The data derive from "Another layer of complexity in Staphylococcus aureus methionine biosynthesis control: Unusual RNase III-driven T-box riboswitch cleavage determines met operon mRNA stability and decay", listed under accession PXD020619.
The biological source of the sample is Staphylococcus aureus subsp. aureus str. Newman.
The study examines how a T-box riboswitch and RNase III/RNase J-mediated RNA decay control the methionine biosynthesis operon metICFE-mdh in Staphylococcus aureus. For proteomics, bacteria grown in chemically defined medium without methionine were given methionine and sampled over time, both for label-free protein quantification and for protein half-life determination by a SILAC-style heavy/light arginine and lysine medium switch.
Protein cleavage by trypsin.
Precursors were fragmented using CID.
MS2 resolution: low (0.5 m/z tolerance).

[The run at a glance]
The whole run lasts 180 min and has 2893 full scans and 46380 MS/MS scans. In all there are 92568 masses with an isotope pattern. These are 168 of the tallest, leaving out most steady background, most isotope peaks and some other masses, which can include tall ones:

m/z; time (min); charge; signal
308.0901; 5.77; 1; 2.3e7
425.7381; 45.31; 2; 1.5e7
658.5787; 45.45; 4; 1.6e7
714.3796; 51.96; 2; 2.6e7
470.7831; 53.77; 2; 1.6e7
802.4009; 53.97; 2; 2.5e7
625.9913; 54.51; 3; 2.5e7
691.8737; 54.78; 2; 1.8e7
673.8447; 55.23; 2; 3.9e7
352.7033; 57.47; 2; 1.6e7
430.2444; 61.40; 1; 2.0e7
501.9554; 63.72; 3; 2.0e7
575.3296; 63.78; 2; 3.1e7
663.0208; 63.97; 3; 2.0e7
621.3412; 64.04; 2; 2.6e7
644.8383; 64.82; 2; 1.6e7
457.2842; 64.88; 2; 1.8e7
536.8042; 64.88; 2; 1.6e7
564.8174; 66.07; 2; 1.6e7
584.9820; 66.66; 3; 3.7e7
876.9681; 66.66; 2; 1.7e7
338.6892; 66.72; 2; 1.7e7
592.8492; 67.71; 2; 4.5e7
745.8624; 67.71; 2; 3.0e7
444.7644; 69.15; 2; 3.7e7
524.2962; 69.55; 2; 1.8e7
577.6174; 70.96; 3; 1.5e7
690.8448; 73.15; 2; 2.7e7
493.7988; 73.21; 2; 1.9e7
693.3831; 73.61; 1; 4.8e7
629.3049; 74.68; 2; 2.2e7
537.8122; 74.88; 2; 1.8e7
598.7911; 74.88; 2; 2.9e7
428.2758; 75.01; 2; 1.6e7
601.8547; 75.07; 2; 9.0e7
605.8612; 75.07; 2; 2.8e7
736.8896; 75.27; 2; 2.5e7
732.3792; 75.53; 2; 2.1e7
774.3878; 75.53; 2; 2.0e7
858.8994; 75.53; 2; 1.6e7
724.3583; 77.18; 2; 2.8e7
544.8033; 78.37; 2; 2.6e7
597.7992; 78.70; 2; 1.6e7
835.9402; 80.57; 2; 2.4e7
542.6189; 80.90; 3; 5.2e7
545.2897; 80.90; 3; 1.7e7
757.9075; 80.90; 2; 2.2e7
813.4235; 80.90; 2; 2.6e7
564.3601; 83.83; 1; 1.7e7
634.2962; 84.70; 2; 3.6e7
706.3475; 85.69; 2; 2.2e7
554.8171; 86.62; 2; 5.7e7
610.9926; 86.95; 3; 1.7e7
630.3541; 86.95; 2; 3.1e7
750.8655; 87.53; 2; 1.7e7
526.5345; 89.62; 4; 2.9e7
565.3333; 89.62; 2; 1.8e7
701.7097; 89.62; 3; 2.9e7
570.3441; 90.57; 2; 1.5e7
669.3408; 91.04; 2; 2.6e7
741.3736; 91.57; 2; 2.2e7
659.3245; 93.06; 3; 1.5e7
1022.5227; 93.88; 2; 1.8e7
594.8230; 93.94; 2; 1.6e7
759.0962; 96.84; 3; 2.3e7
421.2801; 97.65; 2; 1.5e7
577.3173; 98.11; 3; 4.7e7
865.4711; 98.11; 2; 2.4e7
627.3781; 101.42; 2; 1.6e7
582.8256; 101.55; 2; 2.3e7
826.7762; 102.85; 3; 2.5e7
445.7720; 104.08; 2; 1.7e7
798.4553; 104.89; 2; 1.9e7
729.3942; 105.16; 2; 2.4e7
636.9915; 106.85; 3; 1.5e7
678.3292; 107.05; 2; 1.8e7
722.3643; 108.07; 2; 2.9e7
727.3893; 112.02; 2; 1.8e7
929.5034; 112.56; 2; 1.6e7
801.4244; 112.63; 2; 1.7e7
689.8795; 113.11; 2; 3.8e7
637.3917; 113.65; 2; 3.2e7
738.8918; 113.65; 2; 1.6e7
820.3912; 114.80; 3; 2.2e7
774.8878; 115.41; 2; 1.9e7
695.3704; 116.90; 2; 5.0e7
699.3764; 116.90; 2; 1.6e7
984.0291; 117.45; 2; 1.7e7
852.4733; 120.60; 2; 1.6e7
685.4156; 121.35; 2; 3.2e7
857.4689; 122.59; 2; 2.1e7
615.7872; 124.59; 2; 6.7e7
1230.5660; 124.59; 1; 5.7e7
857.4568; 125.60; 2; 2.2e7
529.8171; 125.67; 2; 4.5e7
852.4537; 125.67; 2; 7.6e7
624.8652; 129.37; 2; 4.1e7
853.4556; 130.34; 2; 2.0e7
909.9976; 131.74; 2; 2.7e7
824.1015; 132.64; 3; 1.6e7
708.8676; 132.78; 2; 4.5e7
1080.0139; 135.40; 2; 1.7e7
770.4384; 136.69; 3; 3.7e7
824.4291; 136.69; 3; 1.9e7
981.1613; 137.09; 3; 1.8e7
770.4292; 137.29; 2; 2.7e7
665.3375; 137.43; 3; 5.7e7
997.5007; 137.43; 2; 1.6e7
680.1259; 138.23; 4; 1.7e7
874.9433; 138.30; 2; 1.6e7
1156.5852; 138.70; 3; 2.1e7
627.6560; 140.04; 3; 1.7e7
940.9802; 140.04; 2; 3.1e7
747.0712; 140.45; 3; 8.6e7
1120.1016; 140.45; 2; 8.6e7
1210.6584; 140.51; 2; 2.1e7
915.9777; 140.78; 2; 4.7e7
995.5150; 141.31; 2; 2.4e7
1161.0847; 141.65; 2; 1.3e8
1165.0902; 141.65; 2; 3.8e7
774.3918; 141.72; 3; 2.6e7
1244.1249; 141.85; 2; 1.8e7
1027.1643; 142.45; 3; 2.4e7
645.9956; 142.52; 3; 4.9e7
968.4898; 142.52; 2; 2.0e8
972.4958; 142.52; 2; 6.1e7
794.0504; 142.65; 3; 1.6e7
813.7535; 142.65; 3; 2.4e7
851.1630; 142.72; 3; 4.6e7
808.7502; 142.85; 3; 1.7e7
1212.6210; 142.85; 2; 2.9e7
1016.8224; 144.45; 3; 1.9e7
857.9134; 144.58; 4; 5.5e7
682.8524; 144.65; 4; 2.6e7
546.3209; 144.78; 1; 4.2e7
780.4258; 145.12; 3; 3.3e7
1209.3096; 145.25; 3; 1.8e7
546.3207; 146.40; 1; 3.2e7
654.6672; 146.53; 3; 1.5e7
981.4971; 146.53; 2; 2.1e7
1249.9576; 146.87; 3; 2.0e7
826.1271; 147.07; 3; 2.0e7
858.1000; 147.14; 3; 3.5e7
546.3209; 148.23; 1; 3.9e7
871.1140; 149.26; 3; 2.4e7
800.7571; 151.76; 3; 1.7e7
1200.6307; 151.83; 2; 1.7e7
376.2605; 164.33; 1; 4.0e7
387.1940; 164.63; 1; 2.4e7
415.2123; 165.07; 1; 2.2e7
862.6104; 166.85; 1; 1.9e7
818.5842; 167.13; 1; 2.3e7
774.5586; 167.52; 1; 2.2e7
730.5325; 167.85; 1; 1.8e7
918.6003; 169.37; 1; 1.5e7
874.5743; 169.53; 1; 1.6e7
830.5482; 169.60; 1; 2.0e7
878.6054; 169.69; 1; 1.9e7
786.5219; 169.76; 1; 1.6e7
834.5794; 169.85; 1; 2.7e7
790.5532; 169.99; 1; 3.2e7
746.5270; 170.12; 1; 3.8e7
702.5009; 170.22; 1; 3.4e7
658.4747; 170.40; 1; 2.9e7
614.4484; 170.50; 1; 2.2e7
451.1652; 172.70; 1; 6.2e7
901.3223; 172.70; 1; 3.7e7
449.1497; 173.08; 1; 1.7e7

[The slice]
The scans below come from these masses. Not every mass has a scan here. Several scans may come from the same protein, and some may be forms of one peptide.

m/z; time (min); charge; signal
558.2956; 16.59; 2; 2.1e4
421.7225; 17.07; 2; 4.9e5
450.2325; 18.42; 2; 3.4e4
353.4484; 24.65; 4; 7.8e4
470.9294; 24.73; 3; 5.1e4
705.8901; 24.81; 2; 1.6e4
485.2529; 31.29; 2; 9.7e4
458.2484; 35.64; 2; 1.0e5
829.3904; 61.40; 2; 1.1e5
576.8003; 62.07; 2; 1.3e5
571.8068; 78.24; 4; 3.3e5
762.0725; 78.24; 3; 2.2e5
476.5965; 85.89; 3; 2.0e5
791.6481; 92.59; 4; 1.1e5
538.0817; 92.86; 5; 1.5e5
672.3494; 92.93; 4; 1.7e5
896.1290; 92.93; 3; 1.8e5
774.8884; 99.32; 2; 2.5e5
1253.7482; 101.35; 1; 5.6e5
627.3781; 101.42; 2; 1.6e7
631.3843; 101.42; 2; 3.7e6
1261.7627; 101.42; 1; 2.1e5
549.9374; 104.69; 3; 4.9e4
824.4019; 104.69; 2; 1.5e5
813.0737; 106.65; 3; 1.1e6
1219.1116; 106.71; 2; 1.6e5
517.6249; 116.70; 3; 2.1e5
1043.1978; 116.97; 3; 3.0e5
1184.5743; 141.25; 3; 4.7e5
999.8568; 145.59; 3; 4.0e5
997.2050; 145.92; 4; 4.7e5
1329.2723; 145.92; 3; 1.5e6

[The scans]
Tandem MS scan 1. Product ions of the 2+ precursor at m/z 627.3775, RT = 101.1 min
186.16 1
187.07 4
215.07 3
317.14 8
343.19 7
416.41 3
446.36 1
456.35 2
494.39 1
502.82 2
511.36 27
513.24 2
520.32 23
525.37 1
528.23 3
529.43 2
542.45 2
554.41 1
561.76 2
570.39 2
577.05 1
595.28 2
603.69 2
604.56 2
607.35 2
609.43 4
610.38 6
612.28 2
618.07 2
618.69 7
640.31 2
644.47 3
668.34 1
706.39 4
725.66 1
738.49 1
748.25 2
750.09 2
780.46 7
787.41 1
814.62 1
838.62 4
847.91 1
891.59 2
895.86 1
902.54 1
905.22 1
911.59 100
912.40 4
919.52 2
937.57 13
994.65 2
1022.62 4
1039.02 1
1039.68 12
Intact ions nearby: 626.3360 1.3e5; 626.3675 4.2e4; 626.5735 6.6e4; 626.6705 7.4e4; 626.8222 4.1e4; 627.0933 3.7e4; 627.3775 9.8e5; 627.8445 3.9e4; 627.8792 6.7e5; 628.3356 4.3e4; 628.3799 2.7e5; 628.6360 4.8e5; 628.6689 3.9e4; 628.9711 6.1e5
Matched peaks: y3+ (317.14) | y4+ (416.41) | y5+ (529.43) | y6+ (644.47) | y9+ (911.59) | y10+ (1039.68) | y10++ (520.32) | b2+ (215.07) | b3+ (343.19) | b6+ (610.38) | b8+ (838.62) | b9+ (937.57) | b10+ (994.65) | y5-H2O+ (511.36) | y10-NH3+ (1022.62) | b9-H2O+ (919.52) | a2+ (187.07) | y9+ isotope (912.40)
Assignment: TLQPGLDLVGKI
Match confidence: very strong
From: Alkyl hydroperoxide reductase C (ahpC, P0A0B5)

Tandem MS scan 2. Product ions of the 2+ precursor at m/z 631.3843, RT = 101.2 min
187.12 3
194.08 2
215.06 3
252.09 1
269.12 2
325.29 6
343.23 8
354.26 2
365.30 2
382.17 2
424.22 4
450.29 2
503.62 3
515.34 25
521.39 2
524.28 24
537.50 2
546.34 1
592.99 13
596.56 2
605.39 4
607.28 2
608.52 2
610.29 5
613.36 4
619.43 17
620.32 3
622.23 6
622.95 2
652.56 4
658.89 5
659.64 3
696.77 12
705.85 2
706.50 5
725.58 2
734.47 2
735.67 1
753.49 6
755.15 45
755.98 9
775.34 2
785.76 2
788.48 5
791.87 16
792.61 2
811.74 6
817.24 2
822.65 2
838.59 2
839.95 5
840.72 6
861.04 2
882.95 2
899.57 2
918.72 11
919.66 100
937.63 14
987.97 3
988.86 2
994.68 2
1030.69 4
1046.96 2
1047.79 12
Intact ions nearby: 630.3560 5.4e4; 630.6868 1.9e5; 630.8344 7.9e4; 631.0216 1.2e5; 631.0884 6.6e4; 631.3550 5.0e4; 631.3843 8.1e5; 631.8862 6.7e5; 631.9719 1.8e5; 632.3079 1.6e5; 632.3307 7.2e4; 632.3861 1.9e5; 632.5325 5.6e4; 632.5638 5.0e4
Against scan 1, this peptide measures about 8.01 Da heavier. Shared peaks include that scan's b2+, b3+, b6+, b8+, b9+ and b10+. Moved by the same mass, divided by the ion's charge: scan 1's y4+ to 424.22, y6+ to 652.56, y9+ to 919.66, y10+ to 1047.79, y10++ to 524.28.
Matched peaks: y4+ (424.22) | y6+ (652.56) | y8+ (822.65) | y9+ (919.66) | y10+ (1047.79) | y10++ (524.28) | b2+ (215.06) | b3+ (343.23) | b6+ (610.29) | b8+ (838.59) | b9+ (937.63) | b10+ (994.68) | y10-NH3+ (1030.69) | y10-H2O++ (515.34) | a2+ (187.12)
Assignment: TLQPGLDLVGK(+8)I
Match confidence: very strong
From: Alkyl hydroperoxide reductase C (ahpC, P0A0B5)

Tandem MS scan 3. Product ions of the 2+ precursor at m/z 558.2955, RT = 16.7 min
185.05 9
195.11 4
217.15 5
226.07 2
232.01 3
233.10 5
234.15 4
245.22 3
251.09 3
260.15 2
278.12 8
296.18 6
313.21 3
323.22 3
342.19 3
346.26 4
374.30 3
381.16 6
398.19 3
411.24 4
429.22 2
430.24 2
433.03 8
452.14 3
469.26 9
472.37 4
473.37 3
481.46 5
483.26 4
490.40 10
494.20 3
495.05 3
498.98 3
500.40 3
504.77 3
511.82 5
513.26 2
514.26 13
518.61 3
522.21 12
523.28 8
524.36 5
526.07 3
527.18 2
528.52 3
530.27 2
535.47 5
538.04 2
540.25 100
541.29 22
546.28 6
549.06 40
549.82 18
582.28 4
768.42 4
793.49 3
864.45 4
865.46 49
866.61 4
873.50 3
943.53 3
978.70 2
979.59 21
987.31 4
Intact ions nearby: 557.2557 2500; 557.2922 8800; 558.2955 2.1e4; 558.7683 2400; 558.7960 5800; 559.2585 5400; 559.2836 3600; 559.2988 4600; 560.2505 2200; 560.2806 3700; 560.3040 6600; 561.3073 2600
Matched peaks: y2+ (226.07) | y3+ (323.22) | y4+ (483.26) | y5+ (582.28) | y7+ (768.42) | y8+ (865.46) | y9+ (979.59) | y9++ (490.40) | b2+ (251.09) | b7+ (793.49) | b2-H2O+ (233.10) | b8-NH3+ (873.50) | b9-H2O+ (943.53) | precursor-H2O++ (549.06) | y8+ isotope (866.61)
Assignment: K(+8)NPGEVC(cam)PAK(+8)
Match confidence: very strong
From: Alkyl hydroperoxide reductase C (ahpC, P0A0B5)

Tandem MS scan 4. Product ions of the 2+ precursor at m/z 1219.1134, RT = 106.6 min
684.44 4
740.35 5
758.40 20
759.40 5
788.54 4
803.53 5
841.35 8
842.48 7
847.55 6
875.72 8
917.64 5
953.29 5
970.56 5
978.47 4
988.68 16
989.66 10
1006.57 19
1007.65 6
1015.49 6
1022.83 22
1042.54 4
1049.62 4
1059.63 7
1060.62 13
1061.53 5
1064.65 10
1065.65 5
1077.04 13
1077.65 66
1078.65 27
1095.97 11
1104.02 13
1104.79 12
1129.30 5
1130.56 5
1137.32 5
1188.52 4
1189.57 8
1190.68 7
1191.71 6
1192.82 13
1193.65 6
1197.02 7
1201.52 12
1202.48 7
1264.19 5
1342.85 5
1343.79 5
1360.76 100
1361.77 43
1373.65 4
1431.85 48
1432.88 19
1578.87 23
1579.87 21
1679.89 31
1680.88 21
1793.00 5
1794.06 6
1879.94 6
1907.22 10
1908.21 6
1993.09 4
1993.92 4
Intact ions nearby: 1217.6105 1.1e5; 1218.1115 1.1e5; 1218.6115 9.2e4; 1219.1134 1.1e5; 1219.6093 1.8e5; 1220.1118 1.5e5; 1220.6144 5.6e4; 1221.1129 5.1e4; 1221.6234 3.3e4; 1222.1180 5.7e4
Matched peaks: y7+ (788.54) | y8+ (917.64) | y9+ (1064.65) | y10+ (1192.82) | y12+ (1360.76) | y13+ (1431.85) | y14+ (1578.87) | y15+ (1679.89) | y16+ (1793.00) | y17+ (1907.22) | y18++ (1022.83) | y19++ (1104.02) | b6+ (758.40) | b8+ (1006.57) | b9+ (1077.65) | b12+ (1373.65) | b16+ (1879.94) | b17+ (1993.09) | y12-H2O+ (1342.85) | b6-H2O+ (740.35) | b7-H2O+ (841.35) | b9-H2O+ (1059.63) | b9-NH3+ (1060.62) | a8+ (978.47) | a9+ (1049.62) | b8-H2O+ or b17-NH3++ (988.68) | b6+ isotope (759.40) | b8+ isotope (1007.65) | b9-NH3+ isotope (1061.53) | y9+ isotope (1065.65) | b9+ isotope (1078.65) | y10+ isotope (1193.65) | y12+ isotope (1361.77) | y13+ isotope (1432.88) | y14+ isotope (1579.87) | y15+ isotope (1680.88) | y16+ isotope (1794.06) | y17+ isotope (1908.21) | b17+ isotope (1993.92)
Assignment: TEYHNLTFAPAQFETEIVQAK
Match confidence: strong
From: Glucokinase (glk, A0A0H3K8S3)

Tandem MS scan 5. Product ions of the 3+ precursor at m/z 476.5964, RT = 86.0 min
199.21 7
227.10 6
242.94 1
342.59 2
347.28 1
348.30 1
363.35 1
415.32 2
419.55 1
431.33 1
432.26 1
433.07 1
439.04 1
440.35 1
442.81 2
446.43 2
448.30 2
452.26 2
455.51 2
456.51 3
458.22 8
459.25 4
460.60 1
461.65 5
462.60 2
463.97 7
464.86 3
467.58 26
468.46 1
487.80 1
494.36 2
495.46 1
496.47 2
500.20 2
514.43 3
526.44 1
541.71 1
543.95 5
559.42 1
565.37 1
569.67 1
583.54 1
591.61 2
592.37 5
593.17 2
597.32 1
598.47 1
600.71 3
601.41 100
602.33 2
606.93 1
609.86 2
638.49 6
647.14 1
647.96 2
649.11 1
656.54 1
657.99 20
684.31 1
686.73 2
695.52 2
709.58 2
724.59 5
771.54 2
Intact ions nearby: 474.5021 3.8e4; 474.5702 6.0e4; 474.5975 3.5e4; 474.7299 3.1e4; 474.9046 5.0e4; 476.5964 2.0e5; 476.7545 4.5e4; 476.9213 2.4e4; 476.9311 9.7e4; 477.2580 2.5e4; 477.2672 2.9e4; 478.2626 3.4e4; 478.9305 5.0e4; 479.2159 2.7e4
Matched peaks: y8++ (442.81) | y9++ (500.20) | y10++ (543.95) | y11++ (601.41) | y12++ (657.99) | b2+ (227.10) | a2+ (199.21)
Assignment: LLDSDLSSLHISK
Match confidence: very strong
From: DNA-binding protein (NCTC7878_01973, A0A166J4N5)

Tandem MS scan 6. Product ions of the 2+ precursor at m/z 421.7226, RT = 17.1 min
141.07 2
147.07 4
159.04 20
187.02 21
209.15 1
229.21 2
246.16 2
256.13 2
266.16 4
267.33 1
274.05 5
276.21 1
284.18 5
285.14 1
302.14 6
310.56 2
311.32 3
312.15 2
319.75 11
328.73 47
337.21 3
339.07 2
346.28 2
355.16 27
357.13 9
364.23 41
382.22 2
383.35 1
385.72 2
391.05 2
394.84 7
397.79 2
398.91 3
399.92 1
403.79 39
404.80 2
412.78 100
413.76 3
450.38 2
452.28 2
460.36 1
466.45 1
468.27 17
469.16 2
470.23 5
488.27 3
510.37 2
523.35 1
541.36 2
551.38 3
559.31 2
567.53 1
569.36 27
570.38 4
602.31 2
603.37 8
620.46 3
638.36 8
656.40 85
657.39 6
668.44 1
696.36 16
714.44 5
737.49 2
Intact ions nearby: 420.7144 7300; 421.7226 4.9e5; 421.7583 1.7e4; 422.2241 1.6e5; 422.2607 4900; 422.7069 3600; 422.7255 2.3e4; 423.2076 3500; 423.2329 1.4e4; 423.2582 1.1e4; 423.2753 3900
Matched peaks: y1+ (147.07) | y2+ (284.18) | y3+ (355.16) | y4+ (468.27) | y5+ (569.36) | y6+ (656.40) | y6++ (328.73) | y7++ (364.23) | b2+ (187.02) | b3+ (274.05) | b5+ (488.27) | b7+ (696.36) | y2-H2O+ (266.16) | y3-H2O+ (337.21) | y5-H2O+ (551.38) | y6-H2O+ (638.36) | y6-H2O++ (319.75) | b4-H2O+ (357.13) | b5-H2O+ (470.23) | a2+ (159.04) | a3+ (246.16) | precursor-H2O++ (412.78) | y4+ isotope (469.16) | y5+ isotope (570.38) | y6+ isotope (657.39)
Assignment: DASTLAHK
Match confidence: very strong
From: Alkyl hydroperoxide reductase C (ahpC, P0A0B5)

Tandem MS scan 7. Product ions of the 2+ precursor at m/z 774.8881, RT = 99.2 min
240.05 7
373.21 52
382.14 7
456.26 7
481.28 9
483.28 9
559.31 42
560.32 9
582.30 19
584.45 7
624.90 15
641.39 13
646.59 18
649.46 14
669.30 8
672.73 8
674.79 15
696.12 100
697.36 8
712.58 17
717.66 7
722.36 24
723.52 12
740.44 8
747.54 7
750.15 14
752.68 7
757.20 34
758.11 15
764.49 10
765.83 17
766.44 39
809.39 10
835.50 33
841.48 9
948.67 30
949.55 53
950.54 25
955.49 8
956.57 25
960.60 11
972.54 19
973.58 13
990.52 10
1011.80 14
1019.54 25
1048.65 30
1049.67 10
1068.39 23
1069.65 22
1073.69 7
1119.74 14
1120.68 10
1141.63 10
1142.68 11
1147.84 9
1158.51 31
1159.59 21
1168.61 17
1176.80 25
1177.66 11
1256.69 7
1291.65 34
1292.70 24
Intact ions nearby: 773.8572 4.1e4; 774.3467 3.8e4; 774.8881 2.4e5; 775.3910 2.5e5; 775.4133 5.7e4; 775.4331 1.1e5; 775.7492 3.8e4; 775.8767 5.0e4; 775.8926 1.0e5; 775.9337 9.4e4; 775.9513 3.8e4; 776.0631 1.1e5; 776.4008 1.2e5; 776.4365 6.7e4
Matched peaks: y4+ (559.31) | y5+ (722.36) | y6+ (835.50) | y7+ (949.55) | y8+ (1048.65) | y9+ (1119.74) | y11+ (1291.65) | y11++ (646.59) | y12++ (696.12) | b10+ (990.52) | b3-H2O+ (240.05) | b6-H2O+ (483.28) | b7-H2O+ (582.30) | b9-H2O+ (809.39) | b10-H2O+ (972.54) | b11-H2O+ (1158.51) | b12-NH3+ (1256.69) | y3+ or b4+ (373.21) | precursor-H2O++ (765.83) | y4+ isotope (560.32) | y5+ isotope (723.52) | y7+ isotope (950.54) | b10-H2O+ isotope (973.58) | y8+ isotope (1049.67) | y9+ isotope (1120.68) | y11+ isotope (1292.70)
Assignment: GTVN(deam)GAVNLYWPEK
Match confidence: very weak
Other contenders: GTVNGAVN(deam)LYWPEK [very weak]
From: Glucokinase (glk, A0A0H3K8S3), if the peptide is right

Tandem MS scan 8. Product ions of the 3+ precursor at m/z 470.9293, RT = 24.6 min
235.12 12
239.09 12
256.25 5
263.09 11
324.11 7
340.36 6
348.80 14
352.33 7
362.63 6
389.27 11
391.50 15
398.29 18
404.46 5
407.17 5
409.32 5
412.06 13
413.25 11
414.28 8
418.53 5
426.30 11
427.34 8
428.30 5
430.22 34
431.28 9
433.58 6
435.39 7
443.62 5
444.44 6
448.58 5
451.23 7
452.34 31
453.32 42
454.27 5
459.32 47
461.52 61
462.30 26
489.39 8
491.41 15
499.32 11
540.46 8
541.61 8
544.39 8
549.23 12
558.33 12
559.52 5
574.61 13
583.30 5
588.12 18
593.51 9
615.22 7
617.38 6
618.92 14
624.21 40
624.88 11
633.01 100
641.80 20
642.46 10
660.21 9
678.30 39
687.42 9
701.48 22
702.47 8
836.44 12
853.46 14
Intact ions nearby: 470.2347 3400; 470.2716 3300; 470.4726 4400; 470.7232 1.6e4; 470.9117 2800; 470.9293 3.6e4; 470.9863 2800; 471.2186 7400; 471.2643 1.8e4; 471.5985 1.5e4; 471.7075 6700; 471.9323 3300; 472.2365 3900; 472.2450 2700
Matched peaks: y4+ (430.22) | y5+ (558.33) | y6+ (687.42) | y8++ (499.32) | y10++ (641.80) | b5++ (362.63) | b6+ (853.46) | b7++ (491.41) | b9++ (583.30) | b10++ (633.01) | y4+ isotope (431.28) | y5+ isotope (559.52)
Assignment: KREFYEKPSVK
Match confidence: very strong
From: Small ribosomal subunit protein bS21 (rpsU, A6QHB8)

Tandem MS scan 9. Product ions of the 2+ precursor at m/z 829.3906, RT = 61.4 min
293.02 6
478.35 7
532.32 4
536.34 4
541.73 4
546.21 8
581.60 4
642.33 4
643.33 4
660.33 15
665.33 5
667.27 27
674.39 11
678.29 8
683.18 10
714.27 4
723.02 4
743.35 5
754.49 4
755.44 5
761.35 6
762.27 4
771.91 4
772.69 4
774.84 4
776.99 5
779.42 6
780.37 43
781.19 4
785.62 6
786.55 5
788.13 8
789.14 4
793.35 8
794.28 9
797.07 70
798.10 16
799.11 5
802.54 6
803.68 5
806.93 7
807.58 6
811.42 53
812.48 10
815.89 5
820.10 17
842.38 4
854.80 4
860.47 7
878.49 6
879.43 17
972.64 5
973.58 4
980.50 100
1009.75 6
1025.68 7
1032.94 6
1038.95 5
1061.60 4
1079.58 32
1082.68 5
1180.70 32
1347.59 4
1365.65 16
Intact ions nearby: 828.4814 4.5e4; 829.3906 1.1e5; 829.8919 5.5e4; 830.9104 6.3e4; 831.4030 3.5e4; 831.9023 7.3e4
Matched peaks: y6+ (667.27) | y7+ (780.37) | y8+ (879.43) | y9+ (980.50) | y10+ (1079.58) | y11+ (1180.70) | y13+ (1365.65) | y13++ (683.18) | b2+ (293.02) | b4+ (478.35) | b6+ (678.29) | b7+ (779.42) | b8+ (878.49) | y10-H2O+ (1061.60) | y13-H2O+ (1347.59) | y13-H2O++ (674.39) | b6-H2O+ (660.33) | b7-H2O+ (761.35) | b8-H2O+ (860.47) | y7+ isotope (781.19)
Assignment: YEGQTVTVLC(cam)EGSSK
Match confidence: very strong
From: tRNA-2-methylthio-N(6)-dimethylallyladenosine synthase (miaB, A6QGJ1)

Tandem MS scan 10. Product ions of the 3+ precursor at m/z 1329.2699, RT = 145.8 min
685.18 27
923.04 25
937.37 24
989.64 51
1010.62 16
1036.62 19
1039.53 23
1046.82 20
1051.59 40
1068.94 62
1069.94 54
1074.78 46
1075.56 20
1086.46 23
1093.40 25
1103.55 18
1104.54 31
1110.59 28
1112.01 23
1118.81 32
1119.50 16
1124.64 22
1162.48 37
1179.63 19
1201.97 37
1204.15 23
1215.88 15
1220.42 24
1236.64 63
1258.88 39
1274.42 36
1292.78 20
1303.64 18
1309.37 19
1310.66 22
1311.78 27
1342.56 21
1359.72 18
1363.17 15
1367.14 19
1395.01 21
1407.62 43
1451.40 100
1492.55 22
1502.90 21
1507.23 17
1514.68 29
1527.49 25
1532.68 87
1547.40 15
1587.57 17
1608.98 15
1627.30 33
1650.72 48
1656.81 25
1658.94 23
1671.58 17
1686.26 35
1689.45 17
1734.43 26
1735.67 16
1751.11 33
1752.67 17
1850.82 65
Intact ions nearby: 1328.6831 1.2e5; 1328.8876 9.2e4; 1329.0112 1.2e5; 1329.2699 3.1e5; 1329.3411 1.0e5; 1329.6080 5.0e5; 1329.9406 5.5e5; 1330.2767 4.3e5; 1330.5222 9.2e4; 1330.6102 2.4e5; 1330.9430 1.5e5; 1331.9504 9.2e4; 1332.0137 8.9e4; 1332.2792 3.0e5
Matched peaks: y7+ (937.37) | y8+ (1051.59) | y9+ (1179.63) | y10+ (1292.78) | y11+ (1407.62) | y17++ (1068.94) | y18++ (1118.81) | y21++ (1309.37) | y25++ (1532.68) | b9+ (1086.46) | b19++ (1104.54) | b11-H2O+ (1236.64)
Assignment: GSWSVVC(cam)FYPADFSFVC(cam)PTELEDLQNQYEELQK
Match confidence: strong
From: Alkyl hydroperoxide reductase C (ahpC, P0A0B5)

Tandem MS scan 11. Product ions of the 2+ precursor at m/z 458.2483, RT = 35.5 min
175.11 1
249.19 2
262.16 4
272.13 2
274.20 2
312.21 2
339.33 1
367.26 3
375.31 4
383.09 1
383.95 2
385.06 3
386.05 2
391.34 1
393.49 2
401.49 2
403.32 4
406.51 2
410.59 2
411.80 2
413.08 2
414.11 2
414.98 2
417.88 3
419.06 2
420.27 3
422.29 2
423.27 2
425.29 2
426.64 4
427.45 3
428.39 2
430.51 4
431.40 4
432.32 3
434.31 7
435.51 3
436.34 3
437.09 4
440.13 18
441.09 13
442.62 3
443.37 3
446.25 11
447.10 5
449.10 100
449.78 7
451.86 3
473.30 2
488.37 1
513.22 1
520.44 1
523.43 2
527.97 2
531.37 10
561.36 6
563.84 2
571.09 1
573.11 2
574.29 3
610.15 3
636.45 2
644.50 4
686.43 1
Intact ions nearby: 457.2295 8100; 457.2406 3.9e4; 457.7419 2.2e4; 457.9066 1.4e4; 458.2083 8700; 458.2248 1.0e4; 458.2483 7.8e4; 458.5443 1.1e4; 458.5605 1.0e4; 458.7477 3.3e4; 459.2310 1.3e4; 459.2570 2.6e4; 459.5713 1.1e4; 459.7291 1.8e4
Matched peaks: y3+ (403.32) | y4+ (531.37) | y5+ (644.50) | b3+ (272.13) | b4-H2O+ (367.26) | precursor-H2O++ (449.10)
Assignment: (+26)-SGTIQEVR
Match confidence: weak
From: Small ribosomal subunit protein bS21 (rpsU, A6QHB8), if the peptide is right

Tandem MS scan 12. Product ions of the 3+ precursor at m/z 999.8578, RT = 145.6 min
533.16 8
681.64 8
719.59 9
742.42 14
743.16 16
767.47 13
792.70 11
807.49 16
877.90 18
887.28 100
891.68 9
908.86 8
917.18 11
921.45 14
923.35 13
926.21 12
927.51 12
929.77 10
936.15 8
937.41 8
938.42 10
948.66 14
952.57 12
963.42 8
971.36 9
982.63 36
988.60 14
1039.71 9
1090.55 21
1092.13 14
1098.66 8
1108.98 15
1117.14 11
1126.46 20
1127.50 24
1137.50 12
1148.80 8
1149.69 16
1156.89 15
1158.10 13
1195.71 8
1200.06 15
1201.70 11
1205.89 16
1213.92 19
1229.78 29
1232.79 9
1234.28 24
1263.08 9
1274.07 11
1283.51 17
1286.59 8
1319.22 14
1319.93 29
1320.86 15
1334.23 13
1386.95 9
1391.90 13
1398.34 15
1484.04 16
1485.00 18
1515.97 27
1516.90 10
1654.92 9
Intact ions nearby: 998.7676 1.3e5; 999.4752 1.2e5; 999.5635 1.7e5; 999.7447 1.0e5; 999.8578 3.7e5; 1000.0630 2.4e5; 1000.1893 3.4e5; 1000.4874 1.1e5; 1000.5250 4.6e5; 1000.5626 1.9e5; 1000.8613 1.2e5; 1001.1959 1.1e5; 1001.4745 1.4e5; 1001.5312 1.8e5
Matched peaks: y5+ (533.16) | y7+ (767.47) | y9+ (952.57) | y10+ (1039.71) | y11+ (1126.46) | y14++ (742.42) | b11+ (1201.70) | b17++ (936.15) | b17-H2O++ (927.51)
Assignment: DKTLLTEGMVLAIEPFISSNASFVTEGK
Match confidence: strong
From: Methionine aminopeptidase (map, P0A078)

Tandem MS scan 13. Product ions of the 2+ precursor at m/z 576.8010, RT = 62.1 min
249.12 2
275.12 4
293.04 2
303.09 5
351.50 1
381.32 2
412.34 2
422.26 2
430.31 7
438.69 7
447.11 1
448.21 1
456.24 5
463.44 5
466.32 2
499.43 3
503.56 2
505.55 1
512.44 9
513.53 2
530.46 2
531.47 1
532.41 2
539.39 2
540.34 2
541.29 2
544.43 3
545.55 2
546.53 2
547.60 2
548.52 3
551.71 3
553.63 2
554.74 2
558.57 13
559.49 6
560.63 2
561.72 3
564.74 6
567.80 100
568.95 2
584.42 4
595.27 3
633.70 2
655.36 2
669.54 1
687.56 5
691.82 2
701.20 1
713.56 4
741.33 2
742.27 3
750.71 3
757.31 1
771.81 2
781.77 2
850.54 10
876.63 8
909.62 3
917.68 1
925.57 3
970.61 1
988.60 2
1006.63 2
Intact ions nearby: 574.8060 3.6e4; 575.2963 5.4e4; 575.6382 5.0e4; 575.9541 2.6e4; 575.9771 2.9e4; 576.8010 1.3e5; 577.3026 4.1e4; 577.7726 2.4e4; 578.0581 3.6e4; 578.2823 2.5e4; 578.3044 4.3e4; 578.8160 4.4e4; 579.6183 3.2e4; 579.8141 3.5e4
Against scan 8, the neutral mass is about 258.18 Da lighter. Recurring here: that scan's y4+, y5+, y6+ and y8++. Shifted by that mass: scan 8's b6+ to 595.27 (b4+ here).
Matched peaks: y4+ (430.31) | y5+ (558.57) | y6+ (687.56) | y7+ (850.54) | y8++ (499.43) | b2+ (303.09) | b3+ (466.32) | b4+ (595.27) | y4-H2O+ (412.34) | y5-NH3+ (541.29) | a2+ (275.12) | precursor-H2O++ (567.80) | y5+ isotope (559.49)
Assignment: (+26)-EFYEKPSVK
Match confidence: moderate
From: Small ribosomal subunit protein bS21 (rpsU, A6QHB8), if the peptide is right

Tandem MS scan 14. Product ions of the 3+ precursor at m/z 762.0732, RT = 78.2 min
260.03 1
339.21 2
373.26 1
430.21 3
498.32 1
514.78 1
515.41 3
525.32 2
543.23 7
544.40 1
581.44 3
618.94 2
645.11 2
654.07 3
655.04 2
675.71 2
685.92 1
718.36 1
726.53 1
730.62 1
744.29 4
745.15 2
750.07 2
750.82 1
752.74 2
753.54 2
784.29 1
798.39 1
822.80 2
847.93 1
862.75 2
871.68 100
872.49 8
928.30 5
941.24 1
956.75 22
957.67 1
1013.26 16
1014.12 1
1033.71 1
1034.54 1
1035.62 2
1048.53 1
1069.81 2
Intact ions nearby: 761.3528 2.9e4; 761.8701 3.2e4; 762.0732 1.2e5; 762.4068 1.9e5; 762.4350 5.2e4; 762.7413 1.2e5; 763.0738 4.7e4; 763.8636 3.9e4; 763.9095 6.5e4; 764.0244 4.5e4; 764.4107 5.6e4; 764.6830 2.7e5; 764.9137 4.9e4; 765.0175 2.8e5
Matched peaks: y6+ (753.54) | y16++ (871.68) | y17++ (928.30) | y18++ (956.75) | b4+ (430.21) | b5+ (543.23) | a5+ (515.41) | y19++ or b19++ (1013.26) | b5+ isotope (544.40)
Assignment: C(cam)VIGLPGGC(cam)PLGPRPIDQHIK
Match confidence: very strong
From: UDP-N-acetylglucosamine 1-carboxyvinyltransferase 2 (murA2, P65456)

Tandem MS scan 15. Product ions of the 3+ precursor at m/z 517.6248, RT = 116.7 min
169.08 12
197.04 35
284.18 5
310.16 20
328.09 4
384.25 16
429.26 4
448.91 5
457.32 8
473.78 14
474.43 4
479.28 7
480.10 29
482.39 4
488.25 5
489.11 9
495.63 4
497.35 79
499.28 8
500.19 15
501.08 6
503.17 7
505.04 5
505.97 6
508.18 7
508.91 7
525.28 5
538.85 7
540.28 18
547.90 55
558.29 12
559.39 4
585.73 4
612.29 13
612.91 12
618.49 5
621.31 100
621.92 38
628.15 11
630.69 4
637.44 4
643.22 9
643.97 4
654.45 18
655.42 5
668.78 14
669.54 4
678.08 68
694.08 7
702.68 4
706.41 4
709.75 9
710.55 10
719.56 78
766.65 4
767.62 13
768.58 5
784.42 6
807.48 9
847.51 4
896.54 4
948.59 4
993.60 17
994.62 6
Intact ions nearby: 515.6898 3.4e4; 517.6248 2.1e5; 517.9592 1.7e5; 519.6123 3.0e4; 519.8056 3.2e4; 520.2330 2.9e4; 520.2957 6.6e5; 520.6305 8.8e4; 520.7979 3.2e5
Matched peaks: y2+ (284.18) | y4+ (525.28) | y5+ (654.45) | y6+ (767.62) | y6++ (384.25) | y7+ (896.54) | y7++ (448.91) | y8+ (993.60) | y8++ (497.35) | y9++ (547.90) | y10++ (621.31) | y11++ (678.08) | y12++ (706.41) | b2+ (197.04) | b3+ (310.16) | b4+ (457.32) | b5+ (558.29) | b7+ (784.42) | b5-H2O+ (540.28) | a2+ (169.08) | b5+ isotope (559.39) | y6+ isotope (768.58) | y8+ isotope (994.62)
Assignment: (+26)-LGIFTPELEQLHK
Match confidence: strong
From: Glucokinase (glk, A0A0H3K8S3)

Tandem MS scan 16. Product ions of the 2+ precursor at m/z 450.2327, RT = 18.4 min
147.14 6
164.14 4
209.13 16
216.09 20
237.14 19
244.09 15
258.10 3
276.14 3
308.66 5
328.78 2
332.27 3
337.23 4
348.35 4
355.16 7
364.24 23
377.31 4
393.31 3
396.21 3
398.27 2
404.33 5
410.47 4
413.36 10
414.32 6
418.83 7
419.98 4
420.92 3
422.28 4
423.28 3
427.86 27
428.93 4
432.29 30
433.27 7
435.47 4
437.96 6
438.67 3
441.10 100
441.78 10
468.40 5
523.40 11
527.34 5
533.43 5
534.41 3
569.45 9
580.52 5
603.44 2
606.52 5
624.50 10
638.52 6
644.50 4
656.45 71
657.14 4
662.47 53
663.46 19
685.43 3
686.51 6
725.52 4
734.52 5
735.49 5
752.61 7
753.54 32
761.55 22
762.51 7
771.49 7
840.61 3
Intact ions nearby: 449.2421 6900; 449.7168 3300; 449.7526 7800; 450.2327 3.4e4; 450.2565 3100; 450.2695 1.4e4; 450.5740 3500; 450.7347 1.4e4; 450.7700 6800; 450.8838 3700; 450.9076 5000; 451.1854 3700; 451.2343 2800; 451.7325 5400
Compared with scan 6, this peptide measures about 57.02 Da heavier. Recurring here: that scan's y1+, y4+, y5+, y6+ and y7++. Shifted by that mass: that scan's b2+ to 244.09, b7+ to 753.54.
Matched peaks: y1+ (147.14) | y4+ (468.40) | y5+ (569.45) | y6+ (656.45) | y7++ (364.24) | b2+ (244.09) | b4+ (432.29) | b7+ (753.54) | y3-H2O+ (337.23) | y6-H2O+ (638.52) | b5-H2O+ (527.34) | b7-H2O+ (735.49) | a2+ (216.09) | precursor-H2O++ (441.10) | b4+ isotope (433.27)
Assignment: (cam)-DASTLAHK
Match confidence: moderate
Other contenders: D(cam)ASTLAHK [very weak]
From: Alkyl hydroperoxide reductase C (ahpC, P0A0B5)

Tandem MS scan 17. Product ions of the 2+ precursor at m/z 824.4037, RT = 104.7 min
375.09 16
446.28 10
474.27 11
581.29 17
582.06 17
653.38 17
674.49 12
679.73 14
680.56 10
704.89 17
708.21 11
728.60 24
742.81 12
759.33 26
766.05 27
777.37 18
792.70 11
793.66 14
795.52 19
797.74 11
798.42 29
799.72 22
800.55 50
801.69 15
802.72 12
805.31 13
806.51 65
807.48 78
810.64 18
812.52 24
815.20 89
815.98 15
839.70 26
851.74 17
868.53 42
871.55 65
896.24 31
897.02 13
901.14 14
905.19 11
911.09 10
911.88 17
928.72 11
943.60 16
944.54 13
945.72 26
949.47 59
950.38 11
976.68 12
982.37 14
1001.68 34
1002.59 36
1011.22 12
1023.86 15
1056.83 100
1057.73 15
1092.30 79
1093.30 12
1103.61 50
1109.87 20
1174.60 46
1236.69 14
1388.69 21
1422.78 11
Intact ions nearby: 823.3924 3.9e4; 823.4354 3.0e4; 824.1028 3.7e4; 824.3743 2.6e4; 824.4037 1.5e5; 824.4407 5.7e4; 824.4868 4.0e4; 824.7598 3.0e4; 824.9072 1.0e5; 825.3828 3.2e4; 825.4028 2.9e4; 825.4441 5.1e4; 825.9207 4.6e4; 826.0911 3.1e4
Matched peaks: y6+ (653.38) | y7+ (800.55) | y8+ (871.55) | y9+ (1002.59) | y10+ (1103.61) | y11+ (1174.60) | y13+ (1388.69) | b3+ (375.09) | b4+ (474.27) | b7+ (777.37) | b13+ (1422.78) | b7-H2O+ (759.33) | a4+ (446.28) | precursor-H2O++ (815.20) | y7+ isotope (801.69)
Assignment: VC(cam)DVATMAFENAIAK(+8)
Match confidence: very strong
From: Methionine aminopeptidase (map, P0A078)

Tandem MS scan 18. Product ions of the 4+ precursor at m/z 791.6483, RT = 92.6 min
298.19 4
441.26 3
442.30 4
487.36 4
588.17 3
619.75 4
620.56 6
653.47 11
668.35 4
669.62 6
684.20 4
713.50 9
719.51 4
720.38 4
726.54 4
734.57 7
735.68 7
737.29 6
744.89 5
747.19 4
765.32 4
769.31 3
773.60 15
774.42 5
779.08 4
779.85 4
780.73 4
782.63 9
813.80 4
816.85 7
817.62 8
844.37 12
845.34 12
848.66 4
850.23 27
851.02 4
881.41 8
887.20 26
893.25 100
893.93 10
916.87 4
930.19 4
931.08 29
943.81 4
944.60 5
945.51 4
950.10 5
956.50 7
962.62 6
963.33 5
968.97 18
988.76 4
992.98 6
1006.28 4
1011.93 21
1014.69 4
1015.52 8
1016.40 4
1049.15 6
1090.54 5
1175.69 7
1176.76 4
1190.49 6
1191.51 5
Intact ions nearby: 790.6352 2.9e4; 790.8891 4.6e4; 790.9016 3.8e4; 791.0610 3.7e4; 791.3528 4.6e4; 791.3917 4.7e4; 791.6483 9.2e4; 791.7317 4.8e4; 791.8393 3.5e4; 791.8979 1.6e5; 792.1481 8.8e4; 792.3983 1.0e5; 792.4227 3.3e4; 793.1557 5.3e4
Matched peaks: y2+ (298.19) | y8+ (962.62) | y10+ (1090.54) | y16++ (881.41) | y18++ (988.76) | y24+++ (850.23) | y25+++ (893.25) | y26+++ (931.08) | y29+++ (1011.93) | b5+ (487.36) | y18-H2O+++ (653.47) | y24-H2O+++ (844.37) | b19++ or y27+++ (968.97)
Assignment: MGANIEVDEGTATIK(+8)PSTLHGAEVYASDLR(+10)
Match confidence: very strong
From: UDP-N-acetylglucosamine 1-carboxyvinyltransferase 2 (murA2, P65456)

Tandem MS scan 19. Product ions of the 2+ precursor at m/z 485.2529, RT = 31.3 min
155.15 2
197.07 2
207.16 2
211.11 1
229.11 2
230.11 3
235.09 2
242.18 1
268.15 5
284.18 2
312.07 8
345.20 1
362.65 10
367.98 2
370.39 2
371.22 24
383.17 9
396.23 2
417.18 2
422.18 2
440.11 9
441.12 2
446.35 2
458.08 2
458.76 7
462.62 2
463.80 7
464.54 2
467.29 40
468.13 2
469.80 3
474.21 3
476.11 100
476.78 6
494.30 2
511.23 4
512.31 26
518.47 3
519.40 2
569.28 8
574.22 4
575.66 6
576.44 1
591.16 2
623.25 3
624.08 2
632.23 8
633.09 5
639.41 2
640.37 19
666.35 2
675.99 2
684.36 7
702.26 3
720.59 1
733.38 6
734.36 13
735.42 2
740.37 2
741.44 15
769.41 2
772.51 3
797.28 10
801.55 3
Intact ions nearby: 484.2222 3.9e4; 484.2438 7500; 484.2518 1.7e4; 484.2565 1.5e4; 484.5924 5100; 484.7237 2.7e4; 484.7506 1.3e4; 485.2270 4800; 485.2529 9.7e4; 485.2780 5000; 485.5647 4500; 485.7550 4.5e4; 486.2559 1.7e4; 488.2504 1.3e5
Matched peaks: y2+ (268.15) | y3+ (383.17) | y4+ (512.31) | y5+ (640.37) | y6+ (741.44) | y6++ (371.22) | b2+ (229.11) | b6+ (702.26) | y5-NH3+ (623.25) | b4-H2O+ (440.11) | b5-H2O+ (569.28) | b6-H2O+ (684.36) | b7-H2O+ (797.28) | precursor-H2O++ (476.11) | b4-H2O+ isotope (441.12)
Assignment: EVTQEDLK(+8)
Match confidence: very strong
From: Alkyl hydroperoxide reductase C (ahpC, P0A0B5)

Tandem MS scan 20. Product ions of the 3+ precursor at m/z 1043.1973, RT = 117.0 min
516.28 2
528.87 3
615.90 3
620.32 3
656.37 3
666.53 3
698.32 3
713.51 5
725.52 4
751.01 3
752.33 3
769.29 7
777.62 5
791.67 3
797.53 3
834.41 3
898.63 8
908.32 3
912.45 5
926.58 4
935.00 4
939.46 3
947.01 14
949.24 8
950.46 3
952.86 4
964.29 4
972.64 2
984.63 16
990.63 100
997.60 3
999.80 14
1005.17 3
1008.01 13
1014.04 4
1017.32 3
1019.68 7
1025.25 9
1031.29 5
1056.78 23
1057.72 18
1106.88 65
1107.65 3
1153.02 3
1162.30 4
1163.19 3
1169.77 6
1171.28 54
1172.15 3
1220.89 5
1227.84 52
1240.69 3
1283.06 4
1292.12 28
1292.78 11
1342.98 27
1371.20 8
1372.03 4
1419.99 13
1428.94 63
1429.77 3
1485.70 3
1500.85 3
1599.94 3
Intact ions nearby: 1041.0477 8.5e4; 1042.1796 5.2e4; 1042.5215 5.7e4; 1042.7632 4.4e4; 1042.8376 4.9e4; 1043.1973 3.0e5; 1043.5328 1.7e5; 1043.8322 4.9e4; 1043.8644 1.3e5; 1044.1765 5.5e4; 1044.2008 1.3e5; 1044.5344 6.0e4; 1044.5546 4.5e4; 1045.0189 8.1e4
Matched peaks: y9+ (1056.78) | y10+ (1169.77) | y11+ (1240.69) | y14++ (777.62) | y17++ (949.24) | y18++ (999.80) | y20++ (1106.88) | y21++ (1171.28) | y22++ (1227.84) | y23++ (1292.12) | y24++ (1342.98) | y25++ (1371.20) | y26++ (1428.94) | y26-H2O+++ (947.01) | y27-H2O+++ (984.63) | y27+++ or y18-H2O++ (990.63) | y9+ isotope (1057.72)
Assignment: ASLN(deam)GTELEVDTTEIQNAALPNNKVESLR
Match confidence: moderate
Other contenders: ASLNGTELEVDTTEIQN(deam)AALPNNKVESLR [very weak]; ASLNGTELEVDTTEIQ(deam)NAALPNNKVESLR [very weak]
From: UDP-N-acetylglucosamine 1-carboxyvinyltransferase 2 (murA2, P65456)

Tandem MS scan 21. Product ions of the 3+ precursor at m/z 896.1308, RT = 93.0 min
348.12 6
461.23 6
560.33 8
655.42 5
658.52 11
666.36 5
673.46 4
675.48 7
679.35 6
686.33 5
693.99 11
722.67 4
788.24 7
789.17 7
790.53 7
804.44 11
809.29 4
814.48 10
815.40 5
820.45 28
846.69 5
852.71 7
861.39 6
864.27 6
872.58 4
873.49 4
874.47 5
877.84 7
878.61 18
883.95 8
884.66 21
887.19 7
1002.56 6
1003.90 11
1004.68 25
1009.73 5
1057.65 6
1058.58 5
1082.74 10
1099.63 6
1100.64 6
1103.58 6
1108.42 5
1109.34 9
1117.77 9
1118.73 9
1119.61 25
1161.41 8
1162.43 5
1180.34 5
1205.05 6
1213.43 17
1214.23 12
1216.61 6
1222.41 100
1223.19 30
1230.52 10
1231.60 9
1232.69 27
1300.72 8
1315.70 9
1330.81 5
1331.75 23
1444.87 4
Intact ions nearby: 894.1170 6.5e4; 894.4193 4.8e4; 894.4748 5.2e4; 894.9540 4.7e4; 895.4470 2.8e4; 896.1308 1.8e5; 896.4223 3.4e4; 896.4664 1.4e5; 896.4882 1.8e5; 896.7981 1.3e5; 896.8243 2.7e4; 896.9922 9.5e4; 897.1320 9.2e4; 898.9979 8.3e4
Matched peaks: y11+ (1300.72) | y12++ (686.33) | y18++ (1004.68) | y20++ (1082.74) | y23++ (1230.52) | y23+++ (820.45) | b7+ (679.35) | b13+ (1315.70) | b13++ (658.52) | b14++ (693.99) | b17++ (846.69) | b20++ (1009.73) | b23++ (1222.41)
Assignment: NLTGHGVGLSLHEAPAHVLNYFDPK
Match confidence: strong
From: Methionine aminopeptidase (map, P0A078)

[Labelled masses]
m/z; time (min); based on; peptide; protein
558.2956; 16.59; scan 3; K(+8)NPGEVC(cam)PAK(+8); ahpC
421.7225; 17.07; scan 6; DASTLAHK; ahpC
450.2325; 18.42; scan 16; (cam)-DASTLAHK (site uncertain); ahpC
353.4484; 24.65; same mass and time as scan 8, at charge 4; KREFYEKPSVK; rpsU
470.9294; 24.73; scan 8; KREFYEKPSVK; rpsU
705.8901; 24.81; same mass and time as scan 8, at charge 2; KREFYEKPSVK; rpsU
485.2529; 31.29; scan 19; EVTQEDLK(+8); ahpC
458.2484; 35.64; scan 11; (+26)-SGTIQEVR (uncertain); rpsU, if the peptide is right
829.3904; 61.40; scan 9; YEGQTVTVLC(cam)EGSSK; miaB
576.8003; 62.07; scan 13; (+26)-EFYEKPSVK (uncertain); rpsU, if the peptide is right
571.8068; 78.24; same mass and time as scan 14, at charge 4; C(cam)VIGLPGGC(cam)PLGPRPIDQHIK; murA2
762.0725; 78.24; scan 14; C(cam)VIGLPGGC(cam)PLGPRPIDQHIK; murA2
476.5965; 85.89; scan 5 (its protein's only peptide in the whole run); LLDSDLSSLHISK; DNA-binding protein (A0A166J4N5) (rests on one peptide)
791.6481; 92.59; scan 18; MGANIEVDEGTATIK(+8)PSTLHGAEVYASDLR(+10); murA2
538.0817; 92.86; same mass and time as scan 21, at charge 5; NLTGHGVGLSLHEAPAHVLNYFDPK; map
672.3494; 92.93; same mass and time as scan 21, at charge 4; NLTGHGVGLSLHEAPAHVLNYFDPK; map
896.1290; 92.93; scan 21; NLTGHGVGLSLHEAPAHVLNYFDPK; map
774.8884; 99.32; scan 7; GTVN(deam)GAVNLYWPEK (only a guess); glk, if the peptide is right
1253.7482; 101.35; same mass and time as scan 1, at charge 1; TLQPGLDLVGKI; ahpC
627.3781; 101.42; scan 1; TLQPGLDLVGKI; ahpC
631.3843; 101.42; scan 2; TLQPGLDLVGK(+8)I; ahpC
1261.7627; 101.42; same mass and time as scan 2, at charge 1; TLQPGLDLVGK(+8)I; ahpC
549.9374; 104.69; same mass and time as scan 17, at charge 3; VC(cam)DVATMAFENAIAK(+8); map
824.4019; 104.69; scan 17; VC(cam)DVATMAFENAIAK(+8); map
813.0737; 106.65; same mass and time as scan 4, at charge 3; TEYHNLTFAPAQFETEIVQAK; glk
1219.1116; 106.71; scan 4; TEYHNLTFAPAQFETEIVQAK; glk
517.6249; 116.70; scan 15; (+26)-LGIFTPELEQLHK; glk
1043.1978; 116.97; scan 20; ASLN(deam)GTELEVDTTEIQNAALPNNKVESLR (site uncertain); murA2
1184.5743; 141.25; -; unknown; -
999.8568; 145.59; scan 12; DKTLLTEGMVLAIEPFISSNASFVTEGK; map
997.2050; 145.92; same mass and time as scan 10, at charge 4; GSWSVVC(cam)FYPADFSFVC(cam)PTELEDLQNQYEELQK; ahpC
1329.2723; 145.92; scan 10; GSWSVVC(cam)FYPADFSFVC(cam)PTELEDLQNQYEELQK; ahpC

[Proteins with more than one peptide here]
- Scans 1, 2, 3, 6, 10, 16 and 19: 5 peptides of Alkyl hydroperoxide reductase C (ahpC, P0A0B5). These scans cover residues 25-65, 146-153, 162-171 and 178-189 of its 189 residues.
- Scans 4 and 15: 2 peptides of Glucokinase (glk, A0A0H3K8S3). These scans cover residues 17-29 and 283-303 of its 328 residues. Scan 7 may belong here too.
- Scans 12, 17 and 21: 3 peptides of Methionine aminopeptidase (map, P0A078). These scans cover residues 122-136 and 164-216 of its 252 residues.
- Scans 14, 18 and 20: 3 peptides of UDP-N-acetylglucosamine 1-carboxyvinyltransferase 2 (murA2, P65456). These scans cover residues 66-94, 110-130 and 343-372 of its 419 residues.